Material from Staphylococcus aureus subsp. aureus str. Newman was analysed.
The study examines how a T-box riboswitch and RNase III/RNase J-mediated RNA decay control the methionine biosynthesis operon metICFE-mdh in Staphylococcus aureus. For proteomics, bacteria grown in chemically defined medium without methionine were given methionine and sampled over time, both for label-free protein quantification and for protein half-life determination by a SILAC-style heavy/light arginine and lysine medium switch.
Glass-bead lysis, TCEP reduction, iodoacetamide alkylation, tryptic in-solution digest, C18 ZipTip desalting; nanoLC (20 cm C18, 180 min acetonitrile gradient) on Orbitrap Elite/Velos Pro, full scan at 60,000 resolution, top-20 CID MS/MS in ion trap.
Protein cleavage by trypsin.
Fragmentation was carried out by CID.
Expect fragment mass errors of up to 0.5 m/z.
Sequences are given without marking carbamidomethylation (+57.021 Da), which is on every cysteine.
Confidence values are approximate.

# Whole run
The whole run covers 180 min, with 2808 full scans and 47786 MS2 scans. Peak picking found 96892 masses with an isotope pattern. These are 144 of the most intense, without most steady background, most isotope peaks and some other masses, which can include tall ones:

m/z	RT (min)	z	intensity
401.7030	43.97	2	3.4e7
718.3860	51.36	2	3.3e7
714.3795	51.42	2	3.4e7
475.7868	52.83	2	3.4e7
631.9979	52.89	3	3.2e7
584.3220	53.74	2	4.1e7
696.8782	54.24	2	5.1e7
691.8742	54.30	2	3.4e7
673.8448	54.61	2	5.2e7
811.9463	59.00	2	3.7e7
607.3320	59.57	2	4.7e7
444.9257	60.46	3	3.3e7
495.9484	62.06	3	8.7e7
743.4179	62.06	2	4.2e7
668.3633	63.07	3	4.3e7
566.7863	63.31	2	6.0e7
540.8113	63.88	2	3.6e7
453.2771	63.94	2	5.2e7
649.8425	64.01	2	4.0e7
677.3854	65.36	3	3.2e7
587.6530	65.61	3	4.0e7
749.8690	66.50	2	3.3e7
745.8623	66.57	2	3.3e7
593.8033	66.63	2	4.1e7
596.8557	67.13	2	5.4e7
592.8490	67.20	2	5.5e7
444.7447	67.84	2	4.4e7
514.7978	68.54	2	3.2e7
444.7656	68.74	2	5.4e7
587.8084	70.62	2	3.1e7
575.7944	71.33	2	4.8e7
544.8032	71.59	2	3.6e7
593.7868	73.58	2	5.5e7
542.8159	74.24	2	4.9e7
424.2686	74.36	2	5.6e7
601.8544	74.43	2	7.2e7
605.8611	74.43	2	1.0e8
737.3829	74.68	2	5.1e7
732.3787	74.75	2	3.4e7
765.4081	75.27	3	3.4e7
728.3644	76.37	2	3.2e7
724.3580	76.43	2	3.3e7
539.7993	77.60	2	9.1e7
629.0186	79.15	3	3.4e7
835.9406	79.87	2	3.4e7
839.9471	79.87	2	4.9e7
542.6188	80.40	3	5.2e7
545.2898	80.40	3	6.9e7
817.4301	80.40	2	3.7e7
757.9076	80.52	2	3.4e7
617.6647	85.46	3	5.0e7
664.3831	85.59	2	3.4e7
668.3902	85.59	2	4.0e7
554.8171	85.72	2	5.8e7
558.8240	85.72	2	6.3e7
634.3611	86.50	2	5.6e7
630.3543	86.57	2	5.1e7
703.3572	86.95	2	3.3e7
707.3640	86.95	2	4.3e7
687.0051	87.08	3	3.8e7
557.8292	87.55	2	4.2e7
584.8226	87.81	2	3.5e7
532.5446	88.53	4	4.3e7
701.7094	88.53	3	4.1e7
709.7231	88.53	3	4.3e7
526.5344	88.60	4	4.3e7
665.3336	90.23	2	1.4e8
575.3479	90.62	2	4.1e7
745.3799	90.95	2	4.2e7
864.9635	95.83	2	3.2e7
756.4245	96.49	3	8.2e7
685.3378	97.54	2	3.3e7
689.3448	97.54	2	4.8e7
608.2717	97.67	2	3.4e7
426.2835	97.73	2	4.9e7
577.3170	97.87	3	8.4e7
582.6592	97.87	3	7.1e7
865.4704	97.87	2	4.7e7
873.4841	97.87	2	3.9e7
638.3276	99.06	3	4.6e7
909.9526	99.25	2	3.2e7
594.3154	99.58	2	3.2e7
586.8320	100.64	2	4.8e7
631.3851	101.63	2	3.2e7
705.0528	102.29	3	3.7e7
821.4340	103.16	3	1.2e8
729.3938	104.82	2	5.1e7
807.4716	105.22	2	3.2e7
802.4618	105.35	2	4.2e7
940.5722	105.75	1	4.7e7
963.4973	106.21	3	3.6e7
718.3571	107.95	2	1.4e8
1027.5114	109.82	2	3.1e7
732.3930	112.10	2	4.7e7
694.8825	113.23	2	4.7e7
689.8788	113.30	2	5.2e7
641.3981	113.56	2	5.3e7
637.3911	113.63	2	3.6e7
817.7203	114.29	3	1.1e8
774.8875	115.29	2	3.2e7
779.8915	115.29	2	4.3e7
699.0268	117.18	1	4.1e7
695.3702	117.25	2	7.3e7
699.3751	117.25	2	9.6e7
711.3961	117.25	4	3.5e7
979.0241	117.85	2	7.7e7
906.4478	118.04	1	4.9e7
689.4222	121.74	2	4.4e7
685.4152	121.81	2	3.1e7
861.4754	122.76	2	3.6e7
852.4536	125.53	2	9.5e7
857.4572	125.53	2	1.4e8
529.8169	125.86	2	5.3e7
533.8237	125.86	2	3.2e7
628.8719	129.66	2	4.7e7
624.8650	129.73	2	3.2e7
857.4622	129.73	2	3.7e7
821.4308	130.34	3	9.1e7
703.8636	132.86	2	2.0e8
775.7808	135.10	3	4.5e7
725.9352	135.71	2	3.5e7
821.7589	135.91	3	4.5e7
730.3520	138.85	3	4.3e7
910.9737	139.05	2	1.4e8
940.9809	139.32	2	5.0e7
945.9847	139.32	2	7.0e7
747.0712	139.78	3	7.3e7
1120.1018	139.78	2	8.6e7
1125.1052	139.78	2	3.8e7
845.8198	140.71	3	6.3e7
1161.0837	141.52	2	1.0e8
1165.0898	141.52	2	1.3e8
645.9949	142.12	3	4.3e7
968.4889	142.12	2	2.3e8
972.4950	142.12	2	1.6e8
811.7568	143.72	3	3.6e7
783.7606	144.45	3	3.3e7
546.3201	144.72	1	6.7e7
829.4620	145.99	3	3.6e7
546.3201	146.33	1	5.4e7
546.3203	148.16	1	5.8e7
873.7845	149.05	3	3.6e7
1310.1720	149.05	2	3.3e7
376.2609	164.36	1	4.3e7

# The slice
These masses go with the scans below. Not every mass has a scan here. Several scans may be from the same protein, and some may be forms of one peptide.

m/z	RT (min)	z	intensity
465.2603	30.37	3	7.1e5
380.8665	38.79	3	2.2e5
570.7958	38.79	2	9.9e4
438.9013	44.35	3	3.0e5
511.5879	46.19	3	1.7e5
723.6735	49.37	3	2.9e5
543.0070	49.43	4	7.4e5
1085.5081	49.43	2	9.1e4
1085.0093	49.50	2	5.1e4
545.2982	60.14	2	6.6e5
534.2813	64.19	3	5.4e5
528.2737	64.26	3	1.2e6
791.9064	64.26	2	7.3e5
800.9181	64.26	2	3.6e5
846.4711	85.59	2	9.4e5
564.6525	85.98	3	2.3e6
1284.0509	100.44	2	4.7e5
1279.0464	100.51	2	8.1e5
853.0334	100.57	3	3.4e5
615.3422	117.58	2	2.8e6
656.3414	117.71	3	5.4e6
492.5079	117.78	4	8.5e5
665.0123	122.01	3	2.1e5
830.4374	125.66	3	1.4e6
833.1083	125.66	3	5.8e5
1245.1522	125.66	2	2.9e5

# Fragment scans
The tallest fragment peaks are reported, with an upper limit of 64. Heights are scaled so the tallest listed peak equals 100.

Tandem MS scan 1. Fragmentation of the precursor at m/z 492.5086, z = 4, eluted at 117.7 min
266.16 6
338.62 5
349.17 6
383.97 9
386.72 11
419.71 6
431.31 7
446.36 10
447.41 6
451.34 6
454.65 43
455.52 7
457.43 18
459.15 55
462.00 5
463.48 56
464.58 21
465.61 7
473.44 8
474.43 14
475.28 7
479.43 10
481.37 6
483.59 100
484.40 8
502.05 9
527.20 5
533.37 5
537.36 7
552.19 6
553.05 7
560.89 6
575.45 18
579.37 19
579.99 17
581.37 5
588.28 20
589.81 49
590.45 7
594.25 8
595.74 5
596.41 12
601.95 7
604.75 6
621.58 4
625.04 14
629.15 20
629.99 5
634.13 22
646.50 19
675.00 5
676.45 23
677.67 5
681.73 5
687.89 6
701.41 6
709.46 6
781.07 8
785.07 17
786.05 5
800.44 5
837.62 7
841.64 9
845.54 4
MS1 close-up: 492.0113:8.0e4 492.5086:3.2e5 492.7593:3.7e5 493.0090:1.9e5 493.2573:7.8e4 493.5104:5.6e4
Assigned peaks: y4 446.36 | b4 473.44 | b9^2 533.37 | y5 575.45 | b5 588.28 | b10^2 589.81 | y11-H2O^2 625.04 | y11^2 634.13 | b11^2 646.50 | y6 676.45 | b6 701.41 | b14-H2O^2 781.07 | b7 800.44
Best hit: DKNDDIVHQILTEGLEK
Est. probability: 0.99
Also possible: none found

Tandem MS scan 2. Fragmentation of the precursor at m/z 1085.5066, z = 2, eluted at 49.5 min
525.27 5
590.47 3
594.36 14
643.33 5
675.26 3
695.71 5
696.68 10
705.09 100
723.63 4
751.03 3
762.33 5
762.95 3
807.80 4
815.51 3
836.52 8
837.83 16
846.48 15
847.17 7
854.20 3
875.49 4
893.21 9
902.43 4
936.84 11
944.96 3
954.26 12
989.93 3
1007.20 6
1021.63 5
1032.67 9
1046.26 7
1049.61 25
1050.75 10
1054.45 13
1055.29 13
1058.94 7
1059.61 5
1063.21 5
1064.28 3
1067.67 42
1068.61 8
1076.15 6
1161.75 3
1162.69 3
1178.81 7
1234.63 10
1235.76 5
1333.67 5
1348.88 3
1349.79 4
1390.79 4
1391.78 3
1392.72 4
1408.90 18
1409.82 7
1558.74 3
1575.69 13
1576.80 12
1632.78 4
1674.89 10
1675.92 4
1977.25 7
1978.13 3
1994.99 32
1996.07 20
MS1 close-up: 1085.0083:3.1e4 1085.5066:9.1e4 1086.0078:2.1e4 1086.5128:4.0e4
Assigned peaks: y4 594.36 | y11^2 705.09 | y12^2 762.33 | y6 836.52 | y14^2 846.48 | y16-H2O^2 944.96 | y16^2 954.26 | y8-NH3 1032.67 | y8 1049.61 | y8 iso1 1050.75 | prec-H2O^2 1076.15 | y9-NH3 1161.75 | y9 1178.81 | b12 1333.67 | y11-H2O 1390.79 | y11 1408.90 | y11 iso1 1409.82 | b14-NH3 1558.74 | b14 1575.69 | y14-NH3 1674.89 | y14-NH3 iso1 1675.92 | b17 1994.99 | b17 iso1 1996.07
Best hit: MMSQPADTEEGRIEQYKR picked at isotope +1
Est. probability: 0.99
Also possible: none found

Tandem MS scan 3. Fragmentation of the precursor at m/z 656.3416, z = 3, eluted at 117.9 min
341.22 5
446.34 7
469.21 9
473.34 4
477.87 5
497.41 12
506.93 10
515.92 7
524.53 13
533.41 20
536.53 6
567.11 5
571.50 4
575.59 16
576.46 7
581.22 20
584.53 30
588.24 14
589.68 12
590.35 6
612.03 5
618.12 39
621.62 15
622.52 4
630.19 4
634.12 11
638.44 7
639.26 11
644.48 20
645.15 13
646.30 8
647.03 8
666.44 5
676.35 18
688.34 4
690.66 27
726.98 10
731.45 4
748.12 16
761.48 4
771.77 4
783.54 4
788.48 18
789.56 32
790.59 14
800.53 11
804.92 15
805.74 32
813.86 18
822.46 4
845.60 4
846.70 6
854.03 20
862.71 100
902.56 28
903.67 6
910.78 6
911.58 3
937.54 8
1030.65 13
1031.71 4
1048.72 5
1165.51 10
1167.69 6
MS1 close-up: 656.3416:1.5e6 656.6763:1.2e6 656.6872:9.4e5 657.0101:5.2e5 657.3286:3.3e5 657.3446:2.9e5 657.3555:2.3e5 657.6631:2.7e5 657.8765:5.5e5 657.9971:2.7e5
The same neutral mass as scan 1, at another charge and at about the same time. Recurring here: scan 1's b4, b5, b7, b9^2, b10^2, y4, y6 and y11^2.
Assigned peaks: b3-NH3 341.22 | y4 446.34 | b8^2 469.21 | b4 473.34 | y9-H2O^2 506.93 | y9^2 515.92 | b9-H2O^2 524.53 | b9^2 533.41 | y10^2 584.53 | b5 588.24 | b10^2 589.68 | y16^3 618.12 | y11^2 634.12 | y6 676.35 | y12^2 690.66 | y13^2 748.12 | b13^2 761.48 | y7 789.56 | y7 iso1 790.59 | b7 800.53 | y14^2 805.74 | b15^2 846.70 | y15^2 862.71 | y8 902.56 | y8 iso1 903.67 | b8 937.54 | y9 1030.65 | y9 iso1 1031.71 | y10 1167.69
Best hit: DKNDDIVHQILTEGLEK
Est. probability: 0.99
Also possible: none found

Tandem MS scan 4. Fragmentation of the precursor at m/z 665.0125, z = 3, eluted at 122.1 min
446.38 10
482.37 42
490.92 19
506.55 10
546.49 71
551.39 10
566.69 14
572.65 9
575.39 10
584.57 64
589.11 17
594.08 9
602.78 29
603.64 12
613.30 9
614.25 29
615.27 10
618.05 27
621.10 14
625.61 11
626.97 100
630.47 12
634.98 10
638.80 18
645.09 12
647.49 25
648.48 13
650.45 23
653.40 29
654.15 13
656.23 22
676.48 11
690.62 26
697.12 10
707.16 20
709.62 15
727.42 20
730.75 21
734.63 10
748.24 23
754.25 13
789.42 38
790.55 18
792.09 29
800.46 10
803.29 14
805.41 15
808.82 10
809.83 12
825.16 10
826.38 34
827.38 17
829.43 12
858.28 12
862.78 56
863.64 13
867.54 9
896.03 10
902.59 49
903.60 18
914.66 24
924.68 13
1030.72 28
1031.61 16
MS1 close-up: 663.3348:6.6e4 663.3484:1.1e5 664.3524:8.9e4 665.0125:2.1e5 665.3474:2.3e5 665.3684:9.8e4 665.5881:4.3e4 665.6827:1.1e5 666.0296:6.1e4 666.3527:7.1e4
Against scan 1, the neutral mass is about 26.01 Da heavier. The peaks in common include scan 1's y4 and y6. Shifted by that mass, divided by the ion's charge: that scan's b5 to 614.25, b6 to 727.42, b7 to 826.38, b9^2 to 546.49.
Assigned peaks: y4 446.38 | b8^2 482.37 | b9^2 546.49 | y10^2 584.57 | b5 614.25 | b5 iso1 615.27 | y6 676.48 | y12^2 690.62 | b6 727.42 | y7 789.42 | y7 iso1 790.55 | y14^2 805.41 | b7 826.38 | b7 iso1 827.38 | y15^2 862.78 | y8 902.59 | y8 iso1 903.60
Best hit: (+26)-DKNDDIVHQILTEGLEK
Est. probability: 0.80
Also possible: none found

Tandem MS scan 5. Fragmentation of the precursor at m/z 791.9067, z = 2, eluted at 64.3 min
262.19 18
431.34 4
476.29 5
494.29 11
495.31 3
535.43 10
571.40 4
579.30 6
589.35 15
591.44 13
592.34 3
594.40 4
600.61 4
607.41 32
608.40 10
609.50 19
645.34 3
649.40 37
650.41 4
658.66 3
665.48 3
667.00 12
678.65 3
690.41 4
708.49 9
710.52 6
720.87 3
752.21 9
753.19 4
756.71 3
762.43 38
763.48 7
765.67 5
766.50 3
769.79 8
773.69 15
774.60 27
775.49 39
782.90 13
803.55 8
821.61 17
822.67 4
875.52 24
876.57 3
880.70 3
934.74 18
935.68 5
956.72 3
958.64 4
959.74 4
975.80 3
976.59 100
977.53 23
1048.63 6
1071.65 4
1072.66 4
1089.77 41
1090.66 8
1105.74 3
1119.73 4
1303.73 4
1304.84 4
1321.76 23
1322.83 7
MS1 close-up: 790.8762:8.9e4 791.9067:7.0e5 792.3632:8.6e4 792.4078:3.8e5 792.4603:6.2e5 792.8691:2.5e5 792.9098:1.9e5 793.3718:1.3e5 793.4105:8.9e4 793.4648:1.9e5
Assigned peaks: y2 262.19 | b4-H2O 476.29 | b4 494.29 | b4 iso1 495.31 | y5 535.43 | b5-H2O 589.35 | b5 607.41 | b5 iso1 608.40 | y11^2 609.50 | y6 649.40 | y6 iso1 650.41 | y12^2 667.00 | b6-H2O 690.41 | b6 708.49 | y13^2 710.52 | y7 762.43 | y7 iso1 763.48 | prec-H2O^2 782.90 | b7-H2O 803.55 | b7 821.61 | b7 iso1 822.67 | y8 875.52 | y8 iso1 876.57 | b8 934.74 | b8 iso1 935.68 | y9-H2O 958.64 | y9 976.59 | y9 iso1 977.53 | b9 1048.63 | y10-H2O 1071.65 | y10 1089.77 | y10 iso1 1090.66 | b10 1105.74 | b12-H2O 1303.73 | b12-NH3 1304.84 | b12 1321.76 | b12 iso1 1322.83
Best hit: YSDKITLLNGTDSR
Est. probability: 0.99
Also possible: none found

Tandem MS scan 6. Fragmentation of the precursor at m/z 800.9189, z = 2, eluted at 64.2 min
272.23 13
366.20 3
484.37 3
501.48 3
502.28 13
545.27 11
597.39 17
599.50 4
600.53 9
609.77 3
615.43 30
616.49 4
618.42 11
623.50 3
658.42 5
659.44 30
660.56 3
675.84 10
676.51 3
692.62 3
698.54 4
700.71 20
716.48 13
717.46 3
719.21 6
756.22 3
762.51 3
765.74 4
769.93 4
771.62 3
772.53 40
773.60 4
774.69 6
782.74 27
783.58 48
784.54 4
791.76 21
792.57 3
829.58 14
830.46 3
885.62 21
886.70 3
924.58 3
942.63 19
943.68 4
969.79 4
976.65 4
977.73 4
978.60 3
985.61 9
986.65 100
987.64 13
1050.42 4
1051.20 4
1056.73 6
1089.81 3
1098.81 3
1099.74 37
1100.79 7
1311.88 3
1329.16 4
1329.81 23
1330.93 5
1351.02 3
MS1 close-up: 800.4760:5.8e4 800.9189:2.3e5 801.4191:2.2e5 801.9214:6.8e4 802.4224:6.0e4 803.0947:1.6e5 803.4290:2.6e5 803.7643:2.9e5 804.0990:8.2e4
Assigned peaks: y2 272.23 | b3 366.20 | b4-H2O 484.37 | b4 502.28 | y5 545.27 | b5-H2O 597.39 | b5 615.43 | b5 iso1 616.49 | y11^2 618.42 | y6 659.44 | y6 iso1 660.56 | b6-H2O 698.54 | b6 716.48 | b6 iso1 717.46 | y7 772.53 | y7 iso1 773.60 | b7 829.58 | b7 iso1 830.46 | y8 885.62 | y8 iso1 886.70 | b8-H2O 924.58 | b8 942.63 | b8 iso1 943.68 | y9 986.65 | y9 iso1 987.64 | b9 1056.73 | y10 1099.74 | y10 iso1 1100.79 | b12-H2O 1311.88 | b12 1329.81 | b12 iso1 1330.93
Best hit: YSDK(+8)ITLLNGTDSR(+10)
Est. probability: 0.99
Also possible: none found

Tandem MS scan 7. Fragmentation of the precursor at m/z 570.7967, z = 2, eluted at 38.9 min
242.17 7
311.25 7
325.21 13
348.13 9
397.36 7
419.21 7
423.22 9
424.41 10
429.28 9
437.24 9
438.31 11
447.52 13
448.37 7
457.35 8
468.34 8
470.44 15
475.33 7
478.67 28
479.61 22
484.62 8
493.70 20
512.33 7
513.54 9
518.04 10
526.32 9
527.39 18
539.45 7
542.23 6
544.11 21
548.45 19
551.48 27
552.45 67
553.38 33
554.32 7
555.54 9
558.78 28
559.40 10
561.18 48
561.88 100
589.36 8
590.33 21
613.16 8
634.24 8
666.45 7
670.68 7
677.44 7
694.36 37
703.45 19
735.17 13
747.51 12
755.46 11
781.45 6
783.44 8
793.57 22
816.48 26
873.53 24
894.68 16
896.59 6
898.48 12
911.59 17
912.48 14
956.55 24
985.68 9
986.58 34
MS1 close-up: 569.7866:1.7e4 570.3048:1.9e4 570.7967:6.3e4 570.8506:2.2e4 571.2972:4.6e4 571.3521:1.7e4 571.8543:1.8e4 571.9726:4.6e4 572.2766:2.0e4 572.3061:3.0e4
Assigned peaks: b3 348.13 | y6^2 397.36 | a4 419.21 | y3 429.28 | y8^2 527.39 | prec-H2O^2 561.88 | y5-NH3 677.44 | y5 694.36 | y6 793.57 | y7 or b8 956.55
Best hit: SPYVQHMLR(+10)
Est. probability: 0.98
Also possible: none found

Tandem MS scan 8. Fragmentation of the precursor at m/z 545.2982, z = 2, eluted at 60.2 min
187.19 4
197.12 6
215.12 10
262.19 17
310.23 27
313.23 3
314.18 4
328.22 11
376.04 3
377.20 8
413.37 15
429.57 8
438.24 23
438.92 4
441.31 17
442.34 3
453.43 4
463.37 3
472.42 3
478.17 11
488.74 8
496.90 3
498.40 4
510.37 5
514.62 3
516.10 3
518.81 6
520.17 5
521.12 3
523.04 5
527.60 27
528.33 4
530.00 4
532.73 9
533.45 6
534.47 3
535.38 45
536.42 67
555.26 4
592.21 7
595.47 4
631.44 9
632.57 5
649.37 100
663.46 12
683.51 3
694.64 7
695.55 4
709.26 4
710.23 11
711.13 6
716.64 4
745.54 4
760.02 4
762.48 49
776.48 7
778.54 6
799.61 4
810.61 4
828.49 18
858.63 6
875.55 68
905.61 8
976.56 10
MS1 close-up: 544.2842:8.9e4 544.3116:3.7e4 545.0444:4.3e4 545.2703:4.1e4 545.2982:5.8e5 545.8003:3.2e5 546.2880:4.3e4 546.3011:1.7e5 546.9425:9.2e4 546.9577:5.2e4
Against scan 5, the neutral mass is about 493.22 Da lighter. The peaks in common include that scan's y2, y5, y6, y7, y8 and y9. Moved by the same mass: scan 5's b6 to 215.12 (b2 here), b7 to 328.22 (b3 here), b8 to 441.31 (b4 here), b12 to 828.49 (b8 here).
Assigned peaks: a2 187.19 | b2-H2O 197.12 | b2 215.12 | y2 262.19 | b3-H2O 310.23 | b3 328.22 | y3 377.20 | a4 413.37 | y8^2 438.24 | b4 441.31 | b4 iso1 442.34 | y4 478.17 | y9^2 488.74 | y5 535.38 | prec-H2O^2 536.42 | b6-NH3 595.47 | y6 649.37 | y7 762.48 | b8 828.49 | y8 875.55 | y9 976.56
Best hit: ITLLNGTDSR
Est. probability: 0.99
Also possible: none found

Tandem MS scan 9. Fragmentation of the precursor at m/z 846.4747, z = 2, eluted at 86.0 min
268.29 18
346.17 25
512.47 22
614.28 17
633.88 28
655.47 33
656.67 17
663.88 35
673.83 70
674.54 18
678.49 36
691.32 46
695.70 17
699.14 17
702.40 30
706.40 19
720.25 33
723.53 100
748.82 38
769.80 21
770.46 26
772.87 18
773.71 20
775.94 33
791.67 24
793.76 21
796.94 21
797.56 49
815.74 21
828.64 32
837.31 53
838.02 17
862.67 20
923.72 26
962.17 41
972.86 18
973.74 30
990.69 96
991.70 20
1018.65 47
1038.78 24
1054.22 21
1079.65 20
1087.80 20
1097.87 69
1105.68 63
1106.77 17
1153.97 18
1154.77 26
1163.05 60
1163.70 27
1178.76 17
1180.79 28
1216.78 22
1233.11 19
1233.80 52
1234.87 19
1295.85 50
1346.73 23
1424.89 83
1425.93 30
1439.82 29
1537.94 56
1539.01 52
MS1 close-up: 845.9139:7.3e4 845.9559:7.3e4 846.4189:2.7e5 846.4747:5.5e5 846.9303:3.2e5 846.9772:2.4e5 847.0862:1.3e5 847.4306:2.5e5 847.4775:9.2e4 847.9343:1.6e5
Assigned peaks: y2 268.29 | y4 512.47 | y11^2 673.83 | a6 674.54 | y5 678.49 | b6 702.40 | y12^2 723.53 | y6 791.67 | prec-H2O^2 837.31 | y7 862.67 | y8 990.69 | y8 iso1 991.70 | y9 1105.68 | y9 iso1 1106.77 | b10-NH3 1163.70 | b10 1180.79 | y10-NH3 1216.78 | y10 1233.80 | y10 iso1 1234.87 | b11 1295.85 | y11 1346.73 | b12 1424.89 | b12 iso1 1425.93 | b13 1537.94 | b13 iso1 1539.01
Best hit: FVVIQDQALR(+10)DELK(+8)
Est. probability: 0.99
Also possible: none found

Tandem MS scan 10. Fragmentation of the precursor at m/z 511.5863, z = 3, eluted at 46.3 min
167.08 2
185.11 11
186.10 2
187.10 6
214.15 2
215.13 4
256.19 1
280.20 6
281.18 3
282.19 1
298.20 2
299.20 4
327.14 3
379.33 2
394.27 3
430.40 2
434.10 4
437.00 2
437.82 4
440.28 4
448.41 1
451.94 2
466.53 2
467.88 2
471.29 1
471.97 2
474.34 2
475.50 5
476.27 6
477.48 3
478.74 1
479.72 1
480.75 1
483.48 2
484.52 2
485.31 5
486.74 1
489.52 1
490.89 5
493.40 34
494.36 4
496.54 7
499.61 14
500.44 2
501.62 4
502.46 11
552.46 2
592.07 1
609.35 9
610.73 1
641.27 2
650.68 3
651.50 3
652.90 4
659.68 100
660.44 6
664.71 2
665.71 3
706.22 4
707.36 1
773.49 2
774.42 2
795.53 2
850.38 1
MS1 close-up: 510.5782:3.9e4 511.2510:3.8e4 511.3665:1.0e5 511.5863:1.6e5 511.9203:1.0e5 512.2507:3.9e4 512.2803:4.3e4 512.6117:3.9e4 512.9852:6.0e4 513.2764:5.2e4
Assigned peaks: y1-H2O 167.08 | y1 185.11 | a2 187.10 | b2 215.13 | y6^2 437.82 | y9^2 609.35 | y10^2 659.68
Best hit: TLTNNDFNEYK(+8)R(+10)
Est. probability: 0.90
Also possible: none found

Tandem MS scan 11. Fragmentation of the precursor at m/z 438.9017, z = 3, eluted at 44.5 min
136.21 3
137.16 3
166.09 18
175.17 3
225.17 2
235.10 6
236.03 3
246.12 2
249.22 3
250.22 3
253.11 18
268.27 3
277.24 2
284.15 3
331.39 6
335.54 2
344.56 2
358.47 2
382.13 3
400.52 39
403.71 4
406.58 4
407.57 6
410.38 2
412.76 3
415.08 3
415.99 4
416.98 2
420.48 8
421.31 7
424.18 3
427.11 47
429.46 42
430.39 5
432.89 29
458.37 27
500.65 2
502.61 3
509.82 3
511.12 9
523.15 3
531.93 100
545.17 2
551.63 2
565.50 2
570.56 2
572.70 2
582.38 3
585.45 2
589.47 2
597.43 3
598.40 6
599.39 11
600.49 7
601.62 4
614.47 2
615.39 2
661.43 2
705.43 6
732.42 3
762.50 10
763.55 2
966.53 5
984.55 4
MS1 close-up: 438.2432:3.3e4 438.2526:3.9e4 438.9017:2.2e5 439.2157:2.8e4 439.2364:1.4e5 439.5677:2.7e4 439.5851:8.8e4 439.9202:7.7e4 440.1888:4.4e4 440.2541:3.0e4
Assigned peaks: y2^2 166.09 | y1 175.17 | b2 253.11 | y2 331.39 | y6^2 358.47 | b3 400.52 | y3-NH3 429.46 | y3-NH3 iso1 430.39 | y8^2 458.37 | y9^2 531.93 | y5-NH3 599.39 | b9 984.55
Best hit: DHFTVVAVDRR
Est. probability: 0.99
Also possible: none found

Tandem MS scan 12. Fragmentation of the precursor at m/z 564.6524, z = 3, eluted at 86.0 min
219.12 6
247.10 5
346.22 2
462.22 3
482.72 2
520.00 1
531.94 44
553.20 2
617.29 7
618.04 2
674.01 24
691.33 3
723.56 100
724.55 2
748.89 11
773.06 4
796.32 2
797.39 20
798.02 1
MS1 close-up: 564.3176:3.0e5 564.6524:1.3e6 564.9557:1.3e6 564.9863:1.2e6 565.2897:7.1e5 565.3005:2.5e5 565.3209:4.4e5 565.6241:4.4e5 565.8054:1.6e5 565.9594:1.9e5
Assigned peaks: a2 219.12 | b2 247.10 | b3 346.22 | y10^2 617.29 | y11^2 674.01 | y12^2 723.56 | y13^2 773.06
Best hit: FVVIQDQALR(+10)DELK(+8)
Est. probability: 0.90
Also possible: none found

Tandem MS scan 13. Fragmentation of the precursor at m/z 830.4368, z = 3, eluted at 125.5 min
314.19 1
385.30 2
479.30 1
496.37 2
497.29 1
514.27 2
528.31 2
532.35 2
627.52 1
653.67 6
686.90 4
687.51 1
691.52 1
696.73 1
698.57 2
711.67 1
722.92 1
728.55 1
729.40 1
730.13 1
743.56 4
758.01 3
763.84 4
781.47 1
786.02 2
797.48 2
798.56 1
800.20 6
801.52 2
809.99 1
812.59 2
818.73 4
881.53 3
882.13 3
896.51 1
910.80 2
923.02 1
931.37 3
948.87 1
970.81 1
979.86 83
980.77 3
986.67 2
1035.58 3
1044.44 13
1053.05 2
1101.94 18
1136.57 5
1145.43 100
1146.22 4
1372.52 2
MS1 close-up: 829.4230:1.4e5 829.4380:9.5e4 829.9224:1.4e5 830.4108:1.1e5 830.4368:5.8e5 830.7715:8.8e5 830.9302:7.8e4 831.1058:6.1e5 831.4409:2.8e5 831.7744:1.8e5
Assigned peaks: b4-H2O 385.30 | y4 496.37 | y4 iso1 497.29 | b5-H2O 514.27 | b5 532.35 | y19^3 653.67 | y14^2 686.90 | y15^2 743.56 | y22^3 763.84 | y7 797.48 | y7 iso1 798.56 | y16^2 800.20 | y17^2 881.53 | y18^2 931.37 | y19^2 979.86 | y20^2 1044.44 | y21^2 1101.94 | y22^2 1145.43
Best hit: SLSDEPVYILGSSSGSIVAMHVLK
Est. probability: 0.99
Also possible: none found

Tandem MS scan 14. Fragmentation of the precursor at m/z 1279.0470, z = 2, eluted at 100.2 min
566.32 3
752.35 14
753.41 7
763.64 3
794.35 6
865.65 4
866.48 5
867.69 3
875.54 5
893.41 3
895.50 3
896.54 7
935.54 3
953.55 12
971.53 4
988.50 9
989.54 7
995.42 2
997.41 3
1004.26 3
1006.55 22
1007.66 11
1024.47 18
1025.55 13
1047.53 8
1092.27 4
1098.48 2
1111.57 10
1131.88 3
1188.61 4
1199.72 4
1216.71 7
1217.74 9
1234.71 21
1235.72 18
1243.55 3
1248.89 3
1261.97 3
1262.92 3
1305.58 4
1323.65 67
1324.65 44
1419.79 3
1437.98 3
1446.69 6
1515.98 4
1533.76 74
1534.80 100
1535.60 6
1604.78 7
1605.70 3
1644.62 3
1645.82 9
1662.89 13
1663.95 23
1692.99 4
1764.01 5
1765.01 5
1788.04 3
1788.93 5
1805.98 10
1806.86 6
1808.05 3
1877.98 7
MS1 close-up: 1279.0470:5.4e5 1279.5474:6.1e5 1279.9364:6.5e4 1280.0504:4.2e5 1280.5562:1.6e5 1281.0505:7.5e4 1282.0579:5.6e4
Assigned peaks: y6 752.35 | y6 iso1 753.41 | b7 794.35 | y7 866.48 | b8 895.50 | y8-H2O 935.54 | y8 953.55 | b9-H2O or y9-H2O 1006.55 | b9 or y9 1024.47 | y10 1111.57 | b11-H2O 1216.71 | b11 1234.71 | b11 iso1 1235.72 | y12-H2O 1305.58 | y12 1323.65 | y12 iso1 1324.65 | y13-NH3 1419.79 | b13 1446.69 | y14 1533.76 | b15 1604.78 | b15 iso1 1605.70 | y15-NH3 1645.82 | y15 1662.89 | a16 1663.95 | y16 1764.01 | y16 iso1 1765.01 | b17-H2O 1788.04 | b17-NH3 1788.93 | b17 1805.98 | b17 iso1 1806.86
Best hit: DYGESELTEPLPDSASNPDSDYR
Est. probability: 0.90
Also possible: none found

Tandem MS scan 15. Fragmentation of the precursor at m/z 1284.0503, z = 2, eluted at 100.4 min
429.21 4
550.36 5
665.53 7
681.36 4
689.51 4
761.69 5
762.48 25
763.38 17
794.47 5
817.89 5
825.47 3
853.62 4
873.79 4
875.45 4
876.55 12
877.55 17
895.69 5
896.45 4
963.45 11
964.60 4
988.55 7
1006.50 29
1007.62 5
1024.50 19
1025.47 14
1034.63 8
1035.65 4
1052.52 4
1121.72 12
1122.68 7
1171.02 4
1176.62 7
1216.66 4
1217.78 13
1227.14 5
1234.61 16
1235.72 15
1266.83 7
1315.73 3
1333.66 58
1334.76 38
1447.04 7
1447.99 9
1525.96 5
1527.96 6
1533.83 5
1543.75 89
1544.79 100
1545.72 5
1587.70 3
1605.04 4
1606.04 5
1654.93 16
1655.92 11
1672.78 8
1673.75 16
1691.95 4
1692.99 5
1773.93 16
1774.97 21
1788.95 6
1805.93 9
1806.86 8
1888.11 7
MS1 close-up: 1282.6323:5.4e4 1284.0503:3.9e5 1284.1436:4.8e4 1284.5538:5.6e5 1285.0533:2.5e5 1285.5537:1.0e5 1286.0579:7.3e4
Against scan 14, the neutral mass is about 10.01 Da heavier. Recurring here: scan 14's b7, b8, b11, b15 and b17. Shifted by that mass: scan 14's y6 to 762.48, y7 to 876.55, y8 to 963.45, y12 to 1333.66, y14 to 1543.75.
Assigned peaks: y4 550.36 | y5 665.53 | b6 681.36 | y6 762.48 | b7 794.47 | y7 876.55 | b8-H2O 877.55 | b8 895.69 | y8 963.45 | y8 iso1 964.60 | b9-H2O 1006.50 | b9-H2O iso1 1007.62 | b9 1024.50 | b9 iso1 1025.47 | y9 1034.63 | y9 iso1 1035.65 | y10 or b10 1121.72 | b11-H2O 1216.66 | y22-H2O^2 1217.78 | b11 1234.61 | b11 iso1 1235.72 | y12-H2O 1315.73 | y12 1333.66 | y12 iso1 1334.76 | y14-H2O 1525.96 | b14 1533.83 | y14 1543.75 | y14 iso1 1544.79 | b15 1605.04 | b15 iso1 1606.04 | y15-H2O 1654.93 | y15-H2O iso1 1655.92 | y15 1672.78 | b16-H2O 1673.75 | b16 1691.95 | b16 iso1 1692.99 | y16 1773.93 | y16 iso1 1774.97 | b17-NH3 1788.95 | b17 1805.93 | b17 iso1 1806.86
Best hit: DYGESELTEPLPDSASNPDSDYR(+10)
Est. probability: 0.99
Also possible: none found

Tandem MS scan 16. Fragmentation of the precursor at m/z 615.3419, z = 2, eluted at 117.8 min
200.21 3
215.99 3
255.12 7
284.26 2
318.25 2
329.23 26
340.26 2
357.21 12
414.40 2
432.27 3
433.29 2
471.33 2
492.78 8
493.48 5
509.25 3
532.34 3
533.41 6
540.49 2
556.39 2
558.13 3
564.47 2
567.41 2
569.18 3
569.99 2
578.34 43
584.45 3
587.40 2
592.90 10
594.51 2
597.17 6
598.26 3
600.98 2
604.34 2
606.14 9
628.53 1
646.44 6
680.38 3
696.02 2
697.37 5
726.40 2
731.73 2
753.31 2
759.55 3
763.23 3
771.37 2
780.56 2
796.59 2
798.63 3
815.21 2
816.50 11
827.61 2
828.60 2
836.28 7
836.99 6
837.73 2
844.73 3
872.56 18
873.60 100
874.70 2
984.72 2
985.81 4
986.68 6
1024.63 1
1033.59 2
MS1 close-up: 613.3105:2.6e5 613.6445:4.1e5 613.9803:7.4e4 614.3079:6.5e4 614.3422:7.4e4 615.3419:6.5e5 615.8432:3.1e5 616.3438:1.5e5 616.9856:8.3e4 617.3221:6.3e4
Assigned peaks: no ion series assigned
Best hit: unknown

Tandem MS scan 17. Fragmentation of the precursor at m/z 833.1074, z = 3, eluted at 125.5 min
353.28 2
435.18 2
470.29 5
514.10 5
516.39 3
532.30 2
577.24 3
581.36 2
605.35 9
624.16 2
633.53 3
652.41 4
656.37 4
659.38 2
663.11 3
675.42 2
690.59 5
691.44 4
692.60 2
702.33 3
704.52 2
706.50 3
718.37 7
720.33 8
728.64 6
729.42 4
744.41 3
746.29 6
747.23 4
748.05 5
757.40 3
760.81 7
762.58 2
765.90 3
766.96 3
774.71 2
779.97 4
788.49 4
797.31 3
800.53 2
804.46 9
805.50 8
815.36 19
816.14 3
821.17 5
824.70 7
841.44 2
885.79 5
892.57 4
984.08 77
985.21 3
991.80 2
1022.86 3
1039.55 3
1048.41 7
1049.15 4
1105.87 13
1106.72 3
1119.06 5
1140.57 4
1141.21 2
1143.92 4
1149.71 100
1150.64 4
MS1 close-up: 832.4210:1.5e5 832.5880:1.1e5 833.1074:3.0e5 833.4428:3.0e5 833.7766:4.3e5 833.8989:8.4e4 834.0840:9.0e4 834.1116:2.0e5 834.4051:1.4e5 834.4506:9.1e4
Assigned peaks: b5 532.30 | y6 706.50 | y21^2 1105.87 | y11 1149.71 | y11 iso1 1150.64
Best hit: SLSDEPVYILGSSSGSIVAMHVLK(+8)
Est. probability: 0.50
Also possible: none found

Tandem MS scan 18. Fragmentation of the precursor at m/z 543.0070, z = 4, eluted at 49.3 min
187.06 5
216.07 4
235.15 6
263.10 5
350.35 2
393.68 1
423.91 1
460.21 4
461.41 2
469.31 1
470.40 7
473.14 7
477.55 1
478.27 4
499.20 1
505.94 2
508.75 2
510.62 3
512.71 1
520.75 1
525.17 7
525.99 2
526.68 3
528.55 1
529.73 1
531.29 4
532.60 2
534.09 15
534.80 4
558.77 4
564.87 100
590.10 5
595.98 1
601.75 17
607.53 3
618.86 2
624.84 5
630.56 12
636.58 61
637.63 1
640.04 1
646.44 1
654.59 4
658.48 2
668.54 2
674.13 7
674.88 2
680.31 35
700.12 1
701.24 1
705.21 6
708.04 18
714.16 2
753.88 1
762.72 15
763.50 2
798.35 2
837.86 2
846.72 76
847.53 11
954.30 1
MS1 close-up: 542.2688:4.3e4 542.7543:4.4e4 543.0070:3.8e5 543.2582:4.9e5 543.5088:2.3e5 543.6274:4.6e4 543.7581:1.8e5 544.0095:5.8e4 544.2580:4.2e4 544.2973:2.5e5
Assigned peaks: a2 235.15 | b2 263.10 | b4-H2O 460.21 | b4 478.27 | y14^3 564.87 | y9^2 590.10 | y15-NH3^3 or y15-H2O^3 601.75 | y16-H2O^3 630.56 | y16^3 636.58 | y10^2 654.59 | y17^3 680.31 | y12^2 762.72 | y14^2 846.72
Best hit: MMSQPADTEEGRIEQYKR
Est. probability: 0.99
Also possible: none found

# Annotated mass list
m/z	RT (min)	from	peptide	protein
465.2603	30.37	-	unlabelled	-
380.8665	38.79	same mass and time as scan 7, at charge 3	SPYVQHMLR(+10)	SAV2523
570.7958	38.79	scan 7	SPYVQHMLR(+10)	SAV2523
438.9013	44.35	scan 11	DHFTVVAVDRR	SAV2581
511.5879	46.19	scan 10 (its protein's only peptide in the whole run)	TLTNNDFNEYK(+8)R(+10)	Uncharacterized protein (A0A0H3K6W5) (rests on one peptide)
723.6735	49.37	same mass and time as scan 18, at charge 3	MMSQPADTEEGRIEQYKR	SAV2581
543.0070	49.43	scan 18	MMSQPADTEEGRIEQYKR	SAV2581
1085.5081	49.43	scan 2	MMSQPADTEEGRIEQYKR picked at isotope +1	SAV2581
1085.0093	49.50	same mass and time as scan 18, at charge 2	MMSQPADTEEGRIEQYKR	SAV2581
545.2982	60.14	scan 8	ITLLNGTDSR	SAV2581
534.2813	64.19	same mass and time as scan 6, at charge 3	YSDK(+8)ITLLNGTDSR(+10)	SAV2581
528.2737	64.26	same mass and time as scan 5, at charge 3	YSDKITLLNGTDSR	SAV2581
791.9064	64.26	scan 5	YSDKITLLNGTDSR	SAV2581
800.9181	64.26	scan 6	YSDK(+8)ITLLNGTDSR(+10)	SAV2581
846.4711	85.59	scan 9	FVVIQDQALR(+10)DELK(+8)	SAV2523
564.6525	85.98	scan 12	FVVIQDQALR(+10)DELK(+8)	SAV2523
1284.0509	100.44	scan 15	DYGESELTEPLPDSASNPDSDYR(+10)	SAV2581
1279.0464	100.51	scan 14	DYGESELTEPLPDSASNPDSDYR	SAV2581
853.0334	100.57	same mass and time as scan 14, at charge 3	DYGESELTEPLPDSASNPDSDYR	SAV2581
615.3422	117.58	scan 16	unlabelled	-
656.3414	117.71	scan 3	DKNDDIVHQILTEGLEK	SAV2581
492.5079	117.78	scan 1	DKNDDIVHQILTEGLEK	SAV2581
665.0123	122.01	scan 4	(+26)-DKNDDIVHQILTEGLEK (uncertain)	SAV2581, if the peptide is right
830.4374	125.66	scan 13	SLSDEPVYILGSSSGSIVAMHVLK	SAV2581
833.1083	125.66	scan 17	SLSDEPVYILGSSSGSIVAMHVLK(+8) (uncertain)	SAV2581, if the peptide is right
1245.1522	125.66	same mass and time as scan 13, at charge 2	SLSDEPVYILGSSSGSIVAMHVLK	SAV2581

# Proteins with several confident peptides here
- Scans 1, 2, 3, 5, 6, 8, 11, 13, 14, 15 and 18: 7 peptides of Uncharacterized hydrolase SAV2581 (SAV2581, Q99R57). These scans cover residues 44-77, 91-114, 142-158, 176-193 and 218-231 of its 276 residues. Scans 4 and 17 may belong here too.
- Scans 7, 9 and 12: 2 peptides of Putative NAD(P)H nitroreductase SAV2523 (SAV2523, Q99RB2). These scans cover residues 53-66 and 95-103 of its 223 residues.